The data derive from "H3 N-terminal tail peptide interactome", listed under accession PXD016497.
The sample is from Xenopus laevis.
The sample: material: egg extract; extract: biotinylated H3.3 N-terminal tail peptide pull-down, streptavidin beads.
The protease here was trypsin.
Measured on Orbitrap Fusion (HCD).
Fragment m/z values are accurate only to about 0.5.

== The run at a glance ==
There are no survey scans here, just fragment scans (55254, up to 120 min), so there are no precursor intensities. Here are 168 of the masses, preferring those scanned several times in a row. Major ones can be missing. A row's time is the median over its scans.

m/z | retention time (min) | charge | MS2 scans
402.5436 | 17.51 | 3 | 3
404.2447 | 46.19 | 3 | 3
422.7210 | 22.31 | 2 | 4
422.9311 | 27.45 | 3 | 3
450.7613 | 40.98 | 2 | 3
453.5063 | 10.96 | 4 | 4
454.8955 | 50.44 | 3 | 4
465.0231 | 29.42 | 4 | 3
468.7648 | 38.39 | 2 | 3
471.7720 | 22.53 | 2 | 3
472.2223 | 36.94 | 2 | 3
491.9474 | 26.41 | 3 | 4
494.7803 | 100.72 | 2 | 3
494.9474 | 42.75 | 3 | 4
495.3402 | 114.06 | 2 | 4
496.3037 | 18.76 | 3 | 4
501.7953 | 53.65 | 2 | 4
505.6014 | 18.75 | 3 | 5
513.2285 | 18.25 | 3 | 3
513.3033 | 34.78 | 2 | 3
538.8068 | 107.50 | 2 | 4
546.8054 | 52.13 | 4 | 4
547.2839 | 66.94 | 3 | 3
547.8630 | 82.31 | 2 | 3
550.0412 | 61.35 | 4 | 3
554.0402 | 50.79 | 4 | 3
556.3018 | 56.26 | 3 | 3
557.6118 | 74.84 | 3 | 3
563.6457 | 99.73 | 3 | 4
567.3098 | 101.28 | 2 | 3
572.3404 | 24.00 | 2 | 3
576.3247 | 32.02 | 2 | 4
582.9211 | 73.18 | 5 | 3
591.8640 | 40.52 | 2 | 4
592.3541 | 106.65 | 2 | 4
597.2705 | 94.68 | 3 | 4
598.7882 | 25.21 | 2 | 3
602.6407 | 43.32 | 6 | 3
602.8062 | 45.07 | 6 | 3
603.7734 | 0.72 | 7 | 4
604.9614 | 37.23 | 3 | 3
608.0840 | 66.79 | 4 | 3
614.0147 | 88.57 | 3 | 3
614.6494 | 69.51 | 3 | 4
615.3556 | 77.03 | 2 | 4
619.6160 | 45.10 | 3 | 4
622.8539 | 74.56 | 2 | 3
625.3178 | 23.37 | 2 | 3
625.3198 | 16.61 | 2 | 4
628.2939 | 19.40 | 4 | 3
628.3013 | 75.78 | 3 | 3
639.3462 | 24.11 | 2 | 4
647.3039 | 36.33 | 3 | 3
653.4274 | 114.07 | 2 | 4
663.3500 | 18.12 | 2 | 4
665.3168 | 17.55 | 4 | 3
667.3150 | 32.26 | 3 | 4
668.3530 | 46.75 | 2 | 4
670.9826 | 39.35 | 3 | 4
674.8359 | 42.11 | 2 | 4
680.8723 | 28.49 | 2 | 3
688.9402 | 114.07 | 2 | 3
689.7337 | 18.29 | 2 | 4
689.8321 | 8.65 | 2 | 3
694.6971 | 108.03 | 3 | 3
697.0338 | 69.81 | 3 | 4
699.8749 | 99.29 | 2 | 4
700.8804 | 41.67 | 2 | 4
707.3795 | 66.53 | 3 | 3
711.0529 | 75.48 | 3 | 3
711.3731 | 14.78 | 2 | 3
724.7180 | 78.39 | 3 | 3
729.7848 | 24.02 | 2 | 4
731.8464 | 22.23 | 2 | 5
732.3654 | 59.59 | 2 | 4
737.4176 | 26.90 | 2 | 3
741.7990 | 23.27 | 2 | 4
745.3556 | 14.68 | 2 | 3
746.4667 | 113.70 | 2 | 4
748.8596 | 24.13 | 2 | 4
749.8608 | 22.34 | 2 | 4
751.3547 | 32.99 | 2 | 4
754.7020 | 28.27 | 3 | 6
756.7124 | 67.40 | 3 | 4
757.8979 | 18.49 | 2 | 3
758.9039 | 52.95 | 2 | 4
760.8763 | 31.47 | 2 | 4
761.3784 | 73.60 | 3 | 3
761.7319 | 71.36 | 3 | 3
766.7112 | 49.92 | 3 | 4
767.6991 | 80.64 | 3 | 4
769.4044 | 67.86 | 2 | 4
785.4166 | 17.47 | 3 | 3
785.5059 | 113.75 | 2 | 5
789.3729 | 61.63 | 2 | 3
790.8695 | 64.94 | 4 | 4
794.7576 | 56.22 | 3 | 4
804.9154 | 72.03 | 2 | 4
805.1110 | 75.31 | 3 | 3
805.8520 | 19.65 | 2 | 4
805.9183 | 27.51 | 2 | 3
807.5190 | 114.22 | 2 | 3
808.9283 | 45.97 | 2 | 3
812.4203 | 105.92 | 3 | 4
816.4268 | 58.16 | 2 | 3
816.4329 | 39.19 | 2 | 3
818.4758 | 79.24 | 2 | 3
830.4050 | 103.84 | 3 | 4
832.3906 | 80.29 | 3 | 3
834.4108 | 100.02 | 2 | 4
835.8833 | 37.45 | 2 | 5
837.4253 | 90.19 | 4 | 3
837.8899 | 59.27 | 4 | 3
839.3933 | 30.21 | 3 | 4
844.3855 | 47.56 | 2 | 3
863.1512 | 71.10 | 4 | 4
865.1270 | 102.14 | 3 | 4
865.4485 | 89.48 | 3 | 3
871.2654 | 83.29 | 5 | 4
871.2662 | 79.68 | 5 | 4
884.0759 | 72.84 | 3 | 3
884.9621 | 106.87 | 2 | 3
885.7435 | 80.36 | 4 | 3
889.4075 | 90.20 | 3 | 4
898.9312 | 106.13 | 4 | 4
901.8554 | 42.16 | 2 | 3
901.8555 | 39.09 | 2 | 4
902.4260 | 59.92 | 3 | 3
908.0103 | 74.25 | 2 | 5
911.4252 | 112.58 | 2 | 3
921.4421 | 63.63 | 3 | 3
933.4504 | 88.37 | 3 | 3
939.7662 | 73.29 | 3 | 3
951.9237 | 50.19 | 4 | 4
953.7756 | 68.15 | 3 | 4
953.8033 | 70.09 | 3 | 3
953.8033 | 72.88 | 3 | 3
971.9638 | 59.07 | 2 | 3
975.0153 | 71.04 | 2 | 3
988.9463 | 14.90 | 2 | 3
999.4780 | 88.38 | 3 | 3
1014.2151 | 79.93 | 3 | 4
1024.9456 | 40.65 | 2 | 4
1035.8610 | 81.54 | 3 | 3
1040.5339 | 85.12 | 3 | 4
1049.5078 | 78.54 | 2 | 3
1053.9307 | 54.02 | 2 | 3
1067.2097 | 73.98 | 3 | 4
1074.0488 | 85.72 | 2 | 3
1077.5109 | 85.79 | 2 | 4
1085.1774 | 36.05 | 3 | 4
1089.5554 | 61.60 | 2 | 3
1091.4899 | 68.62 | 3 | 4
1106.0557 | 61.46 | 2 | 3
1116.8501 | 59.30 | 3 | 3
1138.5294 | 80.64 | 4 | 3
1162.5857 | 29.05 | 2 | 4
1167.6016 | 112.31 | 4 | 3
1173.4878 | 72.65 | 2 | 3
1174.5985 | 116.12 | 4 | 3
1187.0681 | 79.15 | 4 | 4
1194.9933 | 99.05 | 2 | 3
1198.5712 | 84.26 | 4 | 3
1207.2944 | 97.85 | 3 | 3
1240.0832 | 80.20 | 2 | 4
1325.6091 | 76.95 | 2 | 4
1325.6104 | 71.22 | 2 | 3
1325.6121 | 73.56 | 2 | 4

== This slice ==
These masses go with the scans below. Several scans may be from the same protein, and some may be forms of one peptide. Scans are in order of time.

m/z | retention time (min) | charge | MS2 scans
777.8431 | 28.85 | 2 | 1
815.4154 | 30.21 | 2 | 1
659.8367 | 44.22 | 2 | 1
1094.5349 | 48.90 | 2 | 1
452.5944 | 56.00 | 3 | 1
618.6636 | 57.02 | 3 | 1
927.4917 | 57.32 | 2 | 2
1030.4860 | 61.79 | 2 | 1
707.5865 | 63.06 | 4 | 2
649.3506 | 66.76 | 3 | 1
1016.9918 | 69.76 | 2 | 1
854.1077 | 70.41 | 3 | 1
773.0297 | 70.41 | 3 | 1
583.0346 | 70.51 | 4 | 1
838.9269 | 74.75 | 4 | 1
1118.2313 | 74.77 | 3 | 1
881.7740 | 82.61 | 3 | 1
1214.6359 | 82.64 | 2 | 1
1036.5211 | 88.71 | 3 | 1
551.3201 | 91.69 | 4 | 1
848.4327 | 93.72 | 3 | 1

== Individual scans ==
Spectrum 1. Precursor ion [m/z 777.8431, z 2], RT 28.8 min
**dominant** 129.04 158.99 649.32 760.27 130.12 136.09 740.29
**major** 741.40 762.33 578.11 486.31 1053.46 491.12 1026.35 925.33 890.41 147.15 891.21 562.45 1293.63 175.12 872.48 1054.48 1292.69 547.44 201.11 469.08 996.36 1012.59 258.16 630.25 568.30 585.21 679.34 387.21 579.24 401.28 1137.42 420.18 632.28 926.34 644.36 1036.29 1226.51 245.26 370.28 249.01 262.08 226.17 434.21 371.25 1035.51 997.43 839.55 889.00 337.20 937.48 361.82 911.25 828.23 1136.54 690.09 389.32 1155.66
ID: WSNNGAYLASGGDDK, 99%
From: Protein HIRA (hira, Q8QFR2)
Fragment assignments:
* 129.04 = y1-H2O
* 136.09 = imm. Y
* 147.15 = y1
* 262.08 = y2
* 370.28 = b3-H2O
* 434.21 = y4
* 491.12 = y5
* 578.11 = y6
* 630.25 = b6
* 632.28 = y7-NH3 or y13-H2O^2
* 649.32 = y7
* 762.33 = y8
* 925.33 = y9
* 926.34 = y9 isotope
* 996.36 = y10
* 997.43 = y10 isotope
* 1035.51 = y11-H2O
* 1053.46 = y11
* 1054.48 = y11 isotope
* 1293.63 = b13

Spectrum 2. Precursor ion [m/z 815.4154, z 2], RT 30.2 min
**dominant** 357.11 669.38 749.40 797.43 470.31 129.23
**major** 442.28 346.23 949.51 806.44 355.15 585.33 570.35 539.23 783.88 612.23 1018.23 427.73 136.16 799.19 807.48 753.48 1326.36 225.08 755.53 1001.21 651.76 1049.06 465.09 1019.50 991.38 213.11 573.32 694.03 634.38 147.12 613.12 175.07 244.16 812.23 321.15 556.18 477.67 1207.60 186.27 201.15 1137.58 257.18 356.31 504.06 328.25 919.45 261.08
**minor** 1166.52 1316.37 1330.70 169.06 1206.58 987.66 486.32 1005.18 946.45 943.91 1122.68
ID: RSGYIGPSTVFGSSSK, 90%
From: Protein HIRA (hira, Q8QFR2)
Fragment assignments:
* 129.23 = a1
* 136.16 = imm. Y
* 147.12 = y1
* 244.16 = b2
* 321.15 = y3
* 465.09 = y5
* 612.23 = y6
* 634.38 = b6
* 694.03 = y14^2
* 806.44 = precursor-H2O^2
* 812.23 = y8
* 919.45 = b9
* 1166.52 = y12

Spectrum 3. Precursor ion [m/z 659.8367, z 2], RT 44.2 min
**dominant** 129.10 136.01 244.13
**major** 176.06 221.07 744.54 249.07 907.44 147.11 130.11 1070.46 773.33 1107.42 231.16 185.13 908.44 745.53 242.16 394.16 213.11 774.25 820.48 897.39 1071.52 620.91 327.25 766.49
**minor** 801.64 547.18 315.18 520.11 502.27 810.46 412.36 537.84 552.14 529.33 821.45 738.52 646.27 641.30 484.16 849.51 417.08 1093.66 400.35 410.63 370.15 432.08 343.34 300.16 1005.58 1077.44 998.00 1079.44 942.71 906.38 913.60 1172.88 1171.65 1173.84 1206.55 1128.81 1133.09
ID: FTYYSQVSVPK, 99%
From: Leukotriene A-4 hydrolase (lta4h.L, Q6IP81)
Fragment assignments:
* 129.10 = y1-H2O
* 136.01 = imm. Y
* 147.11 = y1
* 221.07 = a2
* 231.16 = b2-H2O
* 244.13 = y2
* 249.07 = b2
* 343.34 = y3
* 394.16 = b3-H2O
* 529.33 = y5
* 547.18 = a4
* 744.54 = y7
* 745.53 = y7 isotope
* 773.33 = b6-NH3
* 907.44 = y8
* 908.44 = y8 isotope
* 1070.46 = y9
* 1071.52 = y9 isotope
* 1171.65 = y10

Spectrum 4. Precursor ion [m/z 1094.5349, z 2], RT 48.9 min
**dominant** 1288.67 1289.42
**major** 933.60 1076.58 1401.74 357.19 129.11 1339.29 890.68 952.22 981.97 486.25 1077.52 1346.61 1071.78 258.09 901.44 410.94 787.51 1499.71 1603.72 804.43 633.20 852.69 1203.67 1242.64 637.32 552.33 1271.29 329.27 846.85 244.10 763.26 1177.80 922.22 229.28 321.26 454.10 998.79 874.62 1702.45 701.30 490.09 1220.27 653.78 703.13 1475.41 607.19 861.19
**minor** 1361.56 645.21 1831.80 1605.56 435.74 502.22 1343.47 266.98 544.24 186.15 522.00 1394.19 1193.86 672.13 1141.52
ID: SLGVEVSDLPDTNVEEDNKK, 99%
From: Endoplasmic reticulum transmembrane protein (bcap31.L, Q6DFT8)
Fragment assignments:
* 129.11 = y1-H2O
* 258.09 = b3
* 329.27 = a4
* 357.19 = b4
* 486.25 = b5
* 633.20 = y5
* 672.13 = b7
* 701.30 = y12^2
* 787.51 = b8
* 861.19 = y7
* 1076.58 = y9
* 1077.52 = y9 isotope
* 1288.67 = y11
* 1401.74 = y12
* 1499.71 = y13-NH3
* 1603.72 = y14
* 1831.80 = y16

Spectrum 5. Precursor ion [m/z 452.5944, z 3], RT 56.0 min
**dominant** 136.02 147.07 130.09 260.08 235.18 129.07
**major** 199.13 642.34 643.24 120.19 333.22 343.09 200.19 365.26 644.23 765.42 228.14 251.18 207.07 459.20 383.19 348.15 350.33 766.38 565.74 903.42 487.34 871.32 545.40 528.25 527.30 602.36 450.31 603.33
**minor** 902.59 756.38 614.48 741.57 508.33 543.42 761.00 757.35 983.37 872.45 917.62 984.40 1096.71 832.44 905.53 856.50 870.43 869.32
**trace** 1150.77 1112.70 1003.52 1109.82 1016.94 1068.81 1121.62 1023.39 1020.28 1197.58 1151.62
ID: LLNLHYGGLDIK, 99%
From: Origin recognition complex subunit 1 (orc1.L, P70049)
Fragment assignments:
* 129.07 = y1-H2O
* 136.02 = imm. Y
* 147.07 = y1
* 199.13 = a2
* 260.08 = y2
* 383.19 = y7^2
* 508.33 = y9^2
* 527.30 = y5-H2O
* 528.25 = y5-NH3
* 545.40 = y5
* 565.74 = y10^2
* 602.36 = y6
* 765.42 = y7
* 902.59 = y8
* 1096.71 = b10

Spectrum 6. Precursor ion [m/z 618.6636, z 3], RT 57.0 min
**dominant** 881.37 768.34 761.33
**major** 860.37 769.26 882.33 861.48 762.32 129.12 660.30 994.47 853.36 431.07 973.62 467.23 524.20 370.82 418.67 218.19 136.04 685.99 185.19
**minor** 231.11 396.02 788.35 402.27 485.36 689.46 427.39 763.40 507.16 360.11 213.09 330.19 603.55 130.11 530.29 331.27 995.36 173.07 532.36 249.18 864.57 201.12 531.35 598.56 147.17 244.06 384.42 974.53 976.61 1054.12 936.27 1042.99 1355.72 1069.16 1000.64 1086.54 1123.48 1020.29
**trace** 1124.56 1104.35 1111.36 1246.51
ID: NSGHAGPFIIVTEEAIAK, 99%
From: Alanine--tRNA ligase (LOC100158432, B1WBD3)
Fragment assignments:
* 147.17 = y1
* 201.12 = y2-NH3
* 218.19 = y2
* 231.11 = a3
* 396.02 = b4
* 402.27 = y4
* 467.23 = b5
* 507.16 = b6-NH3
* 524.20 = b6
* 660.30 = y6
* 761.33 = y7
* 768.34 = b8
* 769.26 = b8 isotope
* 860.37 = y8
* 861.48 = y8 isotope
* 881.37 = b9
* 882.33 = b9 isotope
* 973.62 = y9
* 974.53 = y9 isotope
* 976.61 = b10-H2O
* 994.47 = b10
* 995.36 = b10 isotope
* 1086.54 = y10

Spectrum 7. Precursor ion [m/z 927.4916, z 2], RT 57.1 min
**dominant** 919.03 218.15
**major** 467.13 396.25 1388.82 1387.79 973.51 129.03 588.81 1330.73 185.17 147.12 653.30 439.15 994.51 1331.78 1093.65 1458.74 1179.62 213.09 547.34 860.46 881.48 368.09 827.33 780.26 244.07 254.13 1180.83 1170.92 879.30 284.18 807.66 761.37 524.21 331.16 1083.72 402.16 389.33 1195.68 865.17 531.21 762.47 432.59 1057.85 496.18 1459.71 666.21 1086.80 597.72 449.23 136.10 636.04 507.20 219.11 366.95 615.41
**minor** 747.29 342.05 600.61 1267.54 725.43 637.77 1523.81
Same neutral mass as scan 6, in a different charge state and at about the same time. Shared peaks include scan 6's b9, b10, y1, y2, y4, y7, y8 and y9.
ID: NSGHAGPFIIVTEEAIAK, 99%
From: Alanine--tRNA ligase (LOC100158432, B1WBD3)
Fragment assignments:
* 129.03 = y1-H2O
* 147.12 = y1
* 218.15 = y2
* 331.16 = y3
* 368.09 = a4
* 396.25 = b4
* 402.16 = y4
* 439.15 = a5
* 449.23 = b5-H2O
* 467.13 = b5
* 496.18 = a6
* 507.20 = b6-NH3
* 524.21 = b6
* 531.21 = y5
* 547.34 = b11^2
* 761.37 = y7
* 860.46 = y8
* 881.48 = b9
* 973.51 = y9
* 994.51 = b10
* 1093.65 = b11
* 1330.73 = y12
* 1331.78 = y12 isotope
* 1387.79 = y13
* 1388.82 = y13 isotope
* 1458.74 = y14
* 1459.71 = y14 isotope
* 1523.81 = b15

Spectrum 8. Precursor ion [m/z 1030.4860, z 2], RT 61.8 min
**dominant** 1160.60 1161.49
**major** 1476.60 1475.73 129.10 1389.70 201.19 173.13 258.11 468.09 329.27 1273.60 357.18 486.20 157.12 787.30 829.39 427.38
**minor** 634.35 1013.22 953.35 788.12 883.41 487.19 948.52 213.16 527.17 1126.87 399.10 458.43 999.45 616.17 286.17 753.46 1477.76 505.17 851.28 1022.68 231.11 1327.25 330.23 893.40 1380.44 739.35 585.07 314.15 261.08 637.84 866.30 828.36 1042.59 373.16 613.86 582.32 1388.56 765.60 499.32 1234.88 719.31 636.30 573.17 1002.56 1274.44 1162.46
Against scan 4, this peptide measures about 128.10 Da lighter. Recurring here: scan 4's b3, b4, b5 and b8. Moved by the same mass: that scan's y5 to 505.17 (y4 here), y9 to 948.52 (y8 here), y11 to 1160.60 (y10 here), y12 to 1273.60 (y11 here), y14 to 1475.73 (y13 here).
ID: SLGVEVSDLPDTNVEEDNK, 99%
From: Endoplasmic reticulum transmembrane protein (bcap31.L, Q6DFT8)
Fragment assignments:
* 129.10 = y1-H2O
* 173.13 = a2
* 201.19 = b2
* 258.11 = b3
* 261.08 = y2
* 329.27 = a4
* 357.18 = b4
* 458.43 = a5
* 486.20 = b5
* 505.17 = y4
* 634.35 = y5
* 787.30 = b8
* 829.39 = y7-H2O
* 948.52 = y8
* 1160.60 = y10
* 1161.49 = y10 isotope
* 1273.60 = y11
* 1274.44 = y11 isotope
* 1388.56 = y12
* 1475.73 = y13
* 1476.60 = y13 isotope

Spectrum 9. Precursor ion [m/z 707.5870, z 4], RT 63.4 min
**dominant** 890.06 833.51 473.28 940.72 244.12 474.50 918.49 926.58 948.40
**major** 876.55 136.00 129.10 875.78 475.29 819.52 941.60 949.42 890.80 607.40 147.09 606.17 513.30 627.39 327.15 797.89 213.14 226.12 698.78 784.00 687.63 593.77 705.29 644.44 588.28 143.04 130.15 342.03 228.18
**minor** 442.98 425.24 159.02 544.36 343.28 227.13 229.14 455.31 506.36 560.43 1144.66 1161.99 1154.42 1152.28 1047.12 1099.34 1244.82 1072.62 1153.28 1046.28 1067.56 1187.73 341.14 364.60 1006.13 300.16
ID: EPGVAGGDVCSSDSFNEDIAVFSKQIR, 60%; alternatively none of these, 40%
From: Homeobox protein Meis2 isoform X1 (LOC108699714, A0A8J0TLN2), if the peptide is right
Fragment assignments:
* 544.36 = y4
* 705.29 = b15^2
* 784.00 = y13^2
* 940.72 = b19^2
* 948.40 = y8
* 949.42 = y8 isotope
* 1099.34 = b22^2
* 1187.73 = y22^2

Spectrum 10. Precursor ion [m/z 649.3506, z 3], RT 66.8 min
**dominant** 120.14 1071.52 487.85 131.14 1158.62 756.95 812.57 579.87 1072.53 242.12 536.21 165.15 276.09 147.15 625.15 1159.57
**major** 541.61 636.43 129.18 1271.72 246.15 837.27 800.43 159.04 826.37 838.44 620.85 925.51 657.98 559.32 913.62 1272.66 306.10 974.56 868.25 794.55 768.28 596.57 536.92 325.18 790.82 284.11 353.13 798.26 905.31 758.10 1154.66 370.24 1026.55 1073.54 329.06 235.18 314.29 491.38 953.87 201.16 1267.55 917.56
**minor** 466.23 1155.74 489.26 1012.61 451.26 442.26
ID: [-17.0265]-QVEKQLQAHLNEIEGVK, 20%; alternatively SPGFGLDLPSANFSAPKIK, 20%; alternatively none of these, 60%
Another sequence also explains some of the peaks.
From: Hyaluronan-mediated motility receptor (RHAMM) L homeolog (hmmr.L, Q6DD84), if the peptide is right
Fragment assignments, assuming the first:
* 129.18 = y1-H2O
* 147.15 = y1
* 246.15 = y2
* 442.26 = y8-H2O^2
* 579.87 = b10^2
* 837.27 = b7
* 1158.62 = b10
* 1159.57 = b10 isotope

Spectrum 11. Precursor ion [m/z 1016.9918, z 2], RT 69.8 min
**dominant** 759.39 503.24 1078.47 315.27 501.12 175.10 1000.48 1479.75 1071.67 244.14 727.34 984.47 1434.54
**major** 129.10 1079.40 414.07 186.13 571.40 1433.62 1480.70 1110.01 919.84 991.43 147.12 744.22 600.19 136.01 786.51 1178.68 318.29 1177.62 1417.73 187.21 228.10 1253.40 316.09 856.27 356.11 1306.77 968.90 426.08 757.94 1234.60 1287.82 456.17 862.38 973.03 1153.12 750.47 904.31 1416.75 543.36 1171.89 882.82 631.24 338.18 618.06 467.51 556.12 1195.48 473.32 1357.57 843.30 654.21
ID: ANEWVQQVSELMDGKGGGK, 99%
From: Alanine--tRNA ligase (LOC100158432, B1WBD3)
Fragment assignments:
* 129.10 = y1-H2O
* 147.12 = y1
* 186.13 = b2
* 501.12 = b4
* 503.24 = y6
* 600.19 = b5
* 856.27 = b7
* 862.38 = y9
* 991.43 = y10
* 1078.47 = y11
* 1079.40 = y11 isotope
* 1177.62 = y12
* 1433.62 = y14
* 1434.54 = y14 isotope

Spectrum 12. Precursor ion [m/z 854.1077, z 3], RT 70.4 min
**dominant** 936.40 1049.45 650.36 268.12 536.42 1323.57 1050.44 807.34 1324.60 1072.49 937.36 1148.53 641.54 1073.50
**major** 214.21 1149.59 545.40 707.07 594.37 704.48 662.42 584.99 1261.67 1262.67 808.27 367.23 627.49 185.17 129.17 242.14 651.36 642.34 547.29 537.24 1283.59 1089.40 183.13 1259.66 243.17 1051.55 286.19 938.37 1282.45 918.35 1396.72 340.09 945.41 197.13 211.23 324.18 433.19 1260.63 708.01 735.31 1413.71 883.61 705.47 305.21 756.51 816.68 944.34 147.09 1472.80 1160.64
ID: QLIEEHPNQPLLVLEMENGASAK, 99%
From: Alanine--tRNA ligase (LOC100158432, B1WBD3)
Fragment assignments:
* 129.17 = y1-H2O
* 147.09 = y1
* 214.21 = a2
* 242.14 = b2
* 305.21 = y3
* 433.19 = y5
* 545.40 = b9^2
* 547.29 = y6
* 650.36 = b11^2
* 707.07 = b12^2
* 756.51 = b13^2
* 807.34 = y8
* 808.27 = y8 isotope
* 918.35 = y9-H2O
* 936.40 = y9
* 937.36 = y9 isotope
* 944.34 = b8-NH3
* 1049.45 = y10
* 1050.44 = y10 isotope
* 1072.49 = b9-NH3
* 1073.50 = b9-NH3 isotope
* 1089.40 = b9
* 1148.53 = y11
* 1149.59 = y11 isotope
* 1261.67 = y12
* 1262.67 = y12 isotope

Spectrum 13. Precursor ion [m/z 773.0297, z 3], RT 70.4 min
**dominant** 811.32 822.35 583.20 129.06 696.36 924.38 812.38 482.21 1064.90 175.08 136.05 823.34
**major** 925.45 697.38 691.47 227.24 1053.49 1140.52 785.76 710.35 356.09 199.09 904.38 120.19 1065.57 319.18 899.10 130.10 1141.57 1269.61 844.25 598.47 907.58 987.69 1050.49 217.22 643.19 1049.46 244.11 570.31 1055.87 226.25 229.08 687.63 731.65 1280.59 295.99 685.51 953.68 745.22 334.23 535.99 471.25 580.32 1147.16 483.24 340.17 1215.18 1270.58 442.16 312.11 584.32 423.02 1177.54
ID: KPGMFFNPEESELDLTYGSR, 99%
From: Glucose-6-phosphate 1-dehydrogenase (g6pd.L, A0A8J1LEI1)
Fragment assignments:
* 120.19 = imm. F
* 136.05 = imm. Y
* 175.08 = y1
* 226.25 = b2
* 244.11 = y2-H2O
* 319.18 = y3
* 482.21 = y4
* 483.24 = y4 isotope
* 580.32 = b10-H2O^2
* 583.20 = y5
* 584.32 = y5 isotope
* 696.36 = y6
* 811.32 = y7
* 822.35 = b7
* 823.34 = b7 isotope
* 924.38 = y8
* 925.45 = y8 isotope
* 1053.49 = y9
* 1140.52 = y10
* 1141.57 = y10 isotope
* 1177.54 = b10
* 1269.61 = y11
* 1270.58 = y11 isotope

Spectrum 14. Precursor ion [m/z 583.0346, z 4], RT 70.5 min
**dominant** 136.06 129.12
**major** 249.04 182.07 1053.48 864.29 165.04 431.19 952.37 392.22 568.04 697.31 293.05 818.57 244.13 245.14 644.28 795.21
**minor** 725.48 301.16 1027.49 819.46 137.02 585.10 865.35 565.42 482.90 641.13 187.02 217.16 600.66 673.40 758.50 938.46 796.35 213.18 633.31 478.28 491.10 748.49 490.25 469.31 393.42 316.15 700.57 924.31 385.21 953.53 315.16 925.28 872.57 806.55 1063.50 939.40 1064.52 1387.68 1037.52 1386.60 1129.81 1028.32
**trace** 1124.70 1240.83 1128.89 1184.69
ID: YLDLKPFADHPKYPFADEY, 99%
From: Rho crystallin (akr1c2.L, Q7ZXN5)
Fragment assignments:
* 136.06 = imm. Y
* 182.07 = y1
* 249.04 = a2
* 293.05 = y2-H2O
* 392.22 = b3
* 565.42 = y9^2
* 600.66 = b10^2
* 633.31 = b5
* 644.28 = y5
* 795.21 = b13^2
* 952.37 = b16^2
* 1063.50 = b9

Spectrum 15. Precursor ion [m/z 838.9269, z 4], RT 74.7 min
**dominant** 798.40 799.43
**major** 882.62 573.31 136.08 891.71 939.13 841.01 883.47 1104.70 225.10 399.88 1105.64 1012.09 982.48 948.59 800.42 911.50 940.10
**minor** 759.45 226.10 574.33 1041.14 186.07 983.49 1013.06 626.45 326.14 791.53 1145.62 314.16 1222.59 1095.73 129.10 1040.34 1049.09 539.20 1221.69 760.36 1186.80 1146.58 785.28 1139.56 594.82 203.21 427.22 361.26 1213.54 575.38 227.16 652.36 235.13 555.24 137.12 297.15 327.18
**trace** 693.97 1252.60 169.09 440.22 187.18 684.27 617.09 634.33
ID: SHTGGVSLDAVDLHGAYTIQGQYAIPQPDLTK, 99%
From: K Homology domain-containing protein (pcbp3.L, A0A974DR24)
Fragment assignments:
* 129.10 = y1-H2O
* 136.08 = imm. Y
* 225.10 = b2
* 326.14 = b3
* 361.26 = y3
* 399.88 = y7^2
* 440.22 = b5
* 539.20 = b6
* 573.31 = y5
* 574.33 = y5 isotope
* 684.27 = y6-NH3
* 759.45 = b16^2
* 798.40 = y7
* 799.43 = y7 isotope
* 841.01 = b17^2
* 882.62 = b18-H2O^2
* 891.71 = b18^2
* 911.50 = y8
* 939.13 = y26^3 or b19-H2O^2
* 982.48 = y9 or y18^2
* 1012.09 = b20^2
* 1095.73 = b22-H2O^2
* 1104.70 = b22^2
* 1139.56 = b12
* 1145.62 = y10
* 1146.58 = y10 isotope
* 1221.69 = b24^2
* 1252.60 = b13

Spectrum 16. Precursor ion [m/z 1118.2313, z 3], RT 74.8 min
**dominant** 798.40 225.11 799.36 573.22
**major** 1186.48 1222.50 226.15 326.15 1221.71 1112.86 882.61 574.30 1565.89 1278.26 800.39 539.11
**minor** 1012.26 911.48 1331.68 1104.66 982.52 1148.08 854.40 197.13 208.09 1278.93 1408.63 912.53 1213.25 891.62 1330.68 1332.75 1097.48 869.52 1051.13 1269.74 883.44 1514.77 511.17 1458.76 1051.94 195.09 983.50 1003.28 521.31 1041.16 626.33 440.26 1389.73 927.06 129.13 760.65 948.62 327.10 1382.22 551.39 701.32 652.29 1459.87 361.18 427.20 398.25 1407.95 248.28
Same neutral mass as scan 15, at another charge and at about the same time. Recurring here: scan 15's b18^2, b20^2, b22^2, b24^2, y3, y5, y7 and y8.
ID: SHTGGVSLDAVDLHGAYTIQGQYAIPQPDLTK, 99%
From: K Homology domain-containing protein (pcbp3.L, A0A974DR24)
Fragment assignments:
* 129.13 = y1-H2O
* 197.13 = a2
* 225.11 = b2
* 248.28 = y2
* 326.15 = b3
* 361.18 = y3
* 440.26 = b5
* 521.31 = b6-H2O
* 539.11 = b6
* 573.22 = y5
* 574.30 = y5 isotope
* 626.33 = b7
* 701.32 = y6
* 798.40 = y7
* 799.36 = y7 isotope
* 854.40 = b9
* 882.61 = b18-H2O^2
* 891.62 = b18^2
* 911.48 = y8
* 982.52 = y9
* 983.50 = y9 isotope
* 1012.26 = b20^2
* 1051.13 = y19^2
* 1104.66 = b22^2
* 1186.48 = b23^2
* 1221.71 = b24^2
* 1278.26 = b25^2
* 1330.68 = y12
* 1389.73 = b14
* 1407.95 = y26^2
* 1458.76 = y13
* 1459.87 = y13 isotope
* 1514.77 = y29^2

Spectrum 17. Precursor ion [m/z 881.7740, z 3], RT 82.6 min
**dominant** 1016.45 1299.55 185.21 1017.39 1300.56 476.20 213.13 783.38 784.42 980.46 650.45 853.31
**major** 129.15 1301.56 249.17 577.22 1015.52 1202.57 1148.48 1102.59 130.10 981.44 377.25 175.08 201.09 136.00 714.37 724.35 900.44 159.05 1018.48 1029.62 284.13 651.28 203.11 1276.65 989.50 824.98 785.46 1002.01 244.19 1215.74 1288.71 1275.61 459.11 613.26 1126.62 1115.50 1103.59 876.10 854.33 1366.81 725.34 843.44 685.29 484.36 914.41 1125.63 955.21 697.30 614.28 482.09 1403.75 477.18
ID: TTIWTEKELLEPSVYEFAETEK, 99%
From: Leukotriene A-4 hydrolase (lta4h.L, Q6IP81)
Fragment assignments:
* 129.15 = y1-H2O
* 136.00 = imm. Y
* 159.05 = imm. W
* 175.08 = a2
* 203.11 = b2
* 377.25 = y3
* 484.36 = b4-H2O
* 577.22 = y5
* 650.45 = y11^2
* 724.35 = y6
* 843.44 = b7-NH3
* 853.31 = y7
* 854.33 = y7 isotope
* 876.10 = precursor-H2O^3
* 989.50 = b8
* 1016.45 = y8
* 1017.39 = y8 isotope
* 1102.59 = b9
* 1103.59 = b9 isotope
* 1115.50 = y9
* 1202.57 = y10
* 1215.74 = b10
* 1299.55 = y11
* 1300.56 = y11 isotope

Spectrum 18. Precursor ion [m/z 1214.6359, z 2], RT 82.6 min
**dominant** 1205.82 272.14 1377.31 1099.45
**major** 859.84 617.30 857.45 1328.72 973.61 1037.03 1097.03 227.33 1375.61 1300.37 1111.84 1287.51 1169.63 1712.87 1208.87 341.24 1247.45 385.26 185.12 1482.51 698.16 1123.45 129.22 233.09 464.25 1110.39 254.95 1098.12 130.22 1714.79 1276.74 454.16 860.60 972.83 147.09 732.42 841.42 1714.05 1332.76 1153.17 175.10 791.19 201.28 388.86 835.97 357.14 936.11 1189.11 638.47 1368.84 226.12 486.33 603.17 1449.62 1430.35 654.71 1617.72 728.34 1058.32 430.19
ID: SLAITTEPQLSNTVIENPEMLK, 90%
From: a variant or close relative of Protein HIRA (hira, Q8QFR2)
Fragment assignments:
* 147.09 = y1
* 201.28 = b2
* 272.14 = b3
* 357.14 = a4
* 385.26 = b4
* 486.33 = b5
* 617.30 = y5
* 973.61 = y8
* 1205.82 = precursor-H2O^2
* 1287.51 = y11
* 1712.87 = y15
* 1714.05 = y15 isotope

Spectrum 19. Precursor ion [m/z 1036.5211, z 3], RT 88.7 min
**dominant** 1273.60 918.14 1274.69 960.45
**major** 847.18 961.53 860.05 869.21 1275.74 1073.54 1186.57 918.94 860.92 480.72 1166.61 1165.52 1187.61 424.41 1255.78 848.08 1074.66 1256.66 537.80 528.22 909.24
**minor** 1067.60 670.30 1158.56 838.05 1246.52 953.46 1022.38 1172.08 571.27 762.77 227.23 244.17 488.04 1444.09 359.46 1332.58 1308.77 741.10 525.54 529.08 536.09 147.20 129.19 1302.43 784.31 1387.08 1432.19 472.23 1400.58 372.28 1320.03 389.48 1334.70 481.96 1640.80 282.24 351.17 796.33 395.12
ID: RASGQAFELILSPPSMDAAPDLSITS[+79.9663]PKK, 70%; alternatively RASGQAFELILSPPSMDAAPDLSIT[+79.9663]SPKK, 15%; alternatively RASGQAFELILSPPSMDAAPDLS[+79.9663]ITSPKK, 10%
These differ only in where the modification sits.
From: Stathmin-1-A (stmn1-a, Q09006)
Fragment assignments, assuming the first:
* 147.20 = y1
* 372.28 = y3
* 424.41 = b8^2
* 472.23 = a5
* 480.72 = b9^2
* 571.27 = b6
* 847.18 = b8
* 848.08 = b8 isotope
* 869.21 = y16^2
* 918.14 = y17^2
* 953.46 = y8
* 960.45 = b9
* 1067.60 = y10-H3PO4
* 1073.54 = b10
* 1158.56 = a11
* 1165.52 = y10
* 1186.57 = b11
* 1187.61 = b11 isotope
* 1255.78 = y24-H3PO4^2
* 1273.60 = b12
* 1274.69 = b12 isotope
* 1432.19 = b28-H3PO4^2
* 1640.80 = y15

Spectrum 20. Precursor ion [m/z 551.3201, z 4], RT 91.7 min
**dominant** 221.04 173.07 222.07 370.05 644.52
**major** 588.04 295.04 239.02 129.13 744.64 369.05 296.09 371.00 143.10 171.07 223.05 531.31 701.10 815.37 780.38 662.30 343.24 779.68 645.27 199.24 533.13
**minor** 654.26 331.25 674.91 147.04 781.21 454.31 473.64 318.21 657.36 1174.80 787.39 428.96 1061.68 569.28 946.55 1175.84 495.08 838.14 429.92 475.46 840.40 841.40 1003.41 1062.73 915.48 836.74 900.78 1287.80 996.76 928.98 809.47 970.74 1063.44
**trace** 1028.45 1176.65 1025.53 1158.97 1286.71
ID: SLQDSLASLILDTKDLTIKK, 90%
From: Leukotriene A-4 hydrolase (lta4h.L, Q6IP81)
Fragment assignments:
* 129.13 = y1-H2O
* 147.04 = y1
* 173.07 = a2
* 531.31 = b5
* 588.04 = y10^2
* 644.52 = y11^2
* 701.10 = y12^2
* 744.64 = y13^2
* 780.38 = y14^2
* 836.74 = y15^2
* 915.48 = b9
* 946.55 = y8
* 1061.68 = y9
* 1062.73 = y9 isotope
* 1174.80 = y10
* 1175.84 = y10 isotope
* 1287.80 = y11

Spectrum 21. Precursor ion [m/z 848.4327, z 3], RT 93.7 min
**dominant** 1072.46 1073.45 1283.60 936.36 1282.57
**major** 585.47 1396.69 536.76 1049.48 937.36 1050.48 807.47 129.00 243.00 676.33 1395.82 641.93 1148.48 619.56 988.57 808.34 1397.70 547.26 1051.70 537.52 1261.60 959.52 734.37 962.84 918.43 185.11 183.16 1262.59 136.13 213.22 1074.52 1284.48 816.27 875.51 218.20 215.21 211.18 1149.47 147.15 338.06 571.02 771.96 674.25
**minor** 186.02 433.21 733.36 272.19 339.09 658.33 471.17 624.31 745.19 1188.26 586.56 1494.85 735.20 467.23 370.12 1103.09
Compared with scan 12, the neutral mass is about 17.03 Da lighter. Shared peaks include that scan's y1, y5, y6, y8, y9, y10, y11 and y12. Shifted by that mass, divided by the ion's charge: that scan's b9 to 1072.46, b9^2 to 536.76, b11^2 to 641.93.
ID: [-17.0265]-QLIEEHPNQPLLVLEMENGASAK, 99%
From: Alanine--tRNA ligase (LOC100158432, B1WBD3)
Fragment assignments:
* 129.00 = y1-H2O
* 147.15 = y1
* 218.20 = y2
* 338.06 = b3
* 433.21 = y5
* 467.23 = b4
* 536.76 = b9^2
* 547.26 = y6
* 585.47 = b10^2
* 641.93 = b11^2
* 658.33 = y7-H2O
* 676.33 = y7
* 733.36 = b6
* 807.47 = y8
* 918.43 = y9-H2O
* 936.36 = y9
* 937.36 = y9 isotope
* 1049.48 = y10
* 1050.48 = y10 isotope
* 1072.46 = b9
* 1073.45 = b9 isotope
* 1148.48 = y11
* 1149.47 = y11 isotope
* 1261.60 = y12
* 1262.59 = y12 isotope
* 1282.57 = b11
* 1395.82 = b12
* 1494.85 = b13

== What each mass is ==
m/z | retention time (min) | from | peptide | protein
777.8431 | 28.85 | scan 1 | WSNNGAYLASGGDDK | hira
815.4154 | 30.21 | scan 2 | RSGYIGPSTVFGSSSK | hira
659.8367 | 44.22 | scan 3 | FTYYSQVSVPK | lta4h.L
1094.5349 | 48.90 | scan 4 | SLGVEVSDLPDTNVEEDNKK | bcap31.L
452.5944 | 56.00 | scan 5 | LLNLHYGGLDIK | orc1.L
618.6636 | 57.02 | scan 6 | NSGHAGPFIIVTEEAIAK | Alanine--tRNA ligase (B1WBD3)
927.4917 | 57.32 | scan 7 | NSGHAGPFIIVTEEAIAK | Alanine--tRNA ligase (B1WBD3)
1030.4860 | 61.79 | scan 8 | SLGVEVSDLPDTNVEEDNK | bcap31.L
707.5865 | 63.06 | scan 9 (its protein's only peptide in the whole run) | EPGVAGGDVCSSDSFNEDIAVFSKQIR (uncertain) | Homeobox protein Meis2 isoform X1 (A0A8J0TLN2), if the peptide is right (rests on one peptide)
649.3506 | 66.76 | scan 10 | [-17.0265]-QVEKQLQAHLNEIEGVK (only a guess) | hmmr.L, if the peptide is right
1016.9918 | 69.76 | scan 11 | ANEWVQQVSELMDGKGGGK | Alanine--tRNA ligase (B1WBD3)
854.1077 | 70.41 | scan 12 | QLIEEHPNQPLLVLEMENGASAK | Alanine--tRNA ligase (B1WBD3)
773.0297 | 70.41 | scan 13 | KPGMFFNPEESELDLTYGSR | g6pd.L
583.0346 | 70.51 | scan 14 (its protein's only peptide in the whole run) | YLDLKPFADHPKYPFADEY | akr1c2.L (rests on one peptide)
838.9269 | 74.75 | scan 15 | SHTGGVSLDAVDLHGAYTIQGQYAIPQPDLTK | pcbp3.L
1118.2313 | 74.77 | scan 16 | SHTGGVSLDAVDLHGAYTIQGQYAIPQPDLTK | pcbp3.L
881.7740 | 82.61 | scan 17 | TTIWTEKELLEPSVYEFAETEK | lta4h.L
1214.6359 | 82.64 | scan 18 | SLAITTEPQLSNTVIENPEMLK | a variant or close relative of hira
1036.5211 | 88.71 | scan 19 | RASGQAFELILSPPSMDAAPDLSITS[+79.9663]PKK (site uncertain) | stmn1-a
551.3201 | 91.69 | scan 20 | SLQDSLASLILDTKDLTIKK | lta4h.L
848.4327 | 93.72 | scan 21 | [-17.0265]-QLIEEHPNQPLLVLEMENGASAK | Alanine--tRNA ligase (B1WBD3)

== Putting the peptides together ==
- Scans 1, 2 and 18: 3 peptides of Protein HIRA (hira, Q8QFR2) or of its close relatives.
- Scans 3, 17 and 20: 3 peptides of Leukotriene A-4 hydrolase (lta4h.L, Q6IP81). These scans cover residues 41-60, 151-161 and 215-236 of its 609 residues.
- Scans 4 and 8: 2 peptides of Endoplasmic reticulum transmembrane protein (bcap31.L, Q6DFT8). These scans cover residues 162-181 of its 244 residues.
- Scans 6, 7, 11, 12 and 21: 3 peptides of Alanine--tRNA ligase (LOC100158432, B1WBD3). These scans cover residues 730-747, 847-869 and 916-934 of its 968 residues.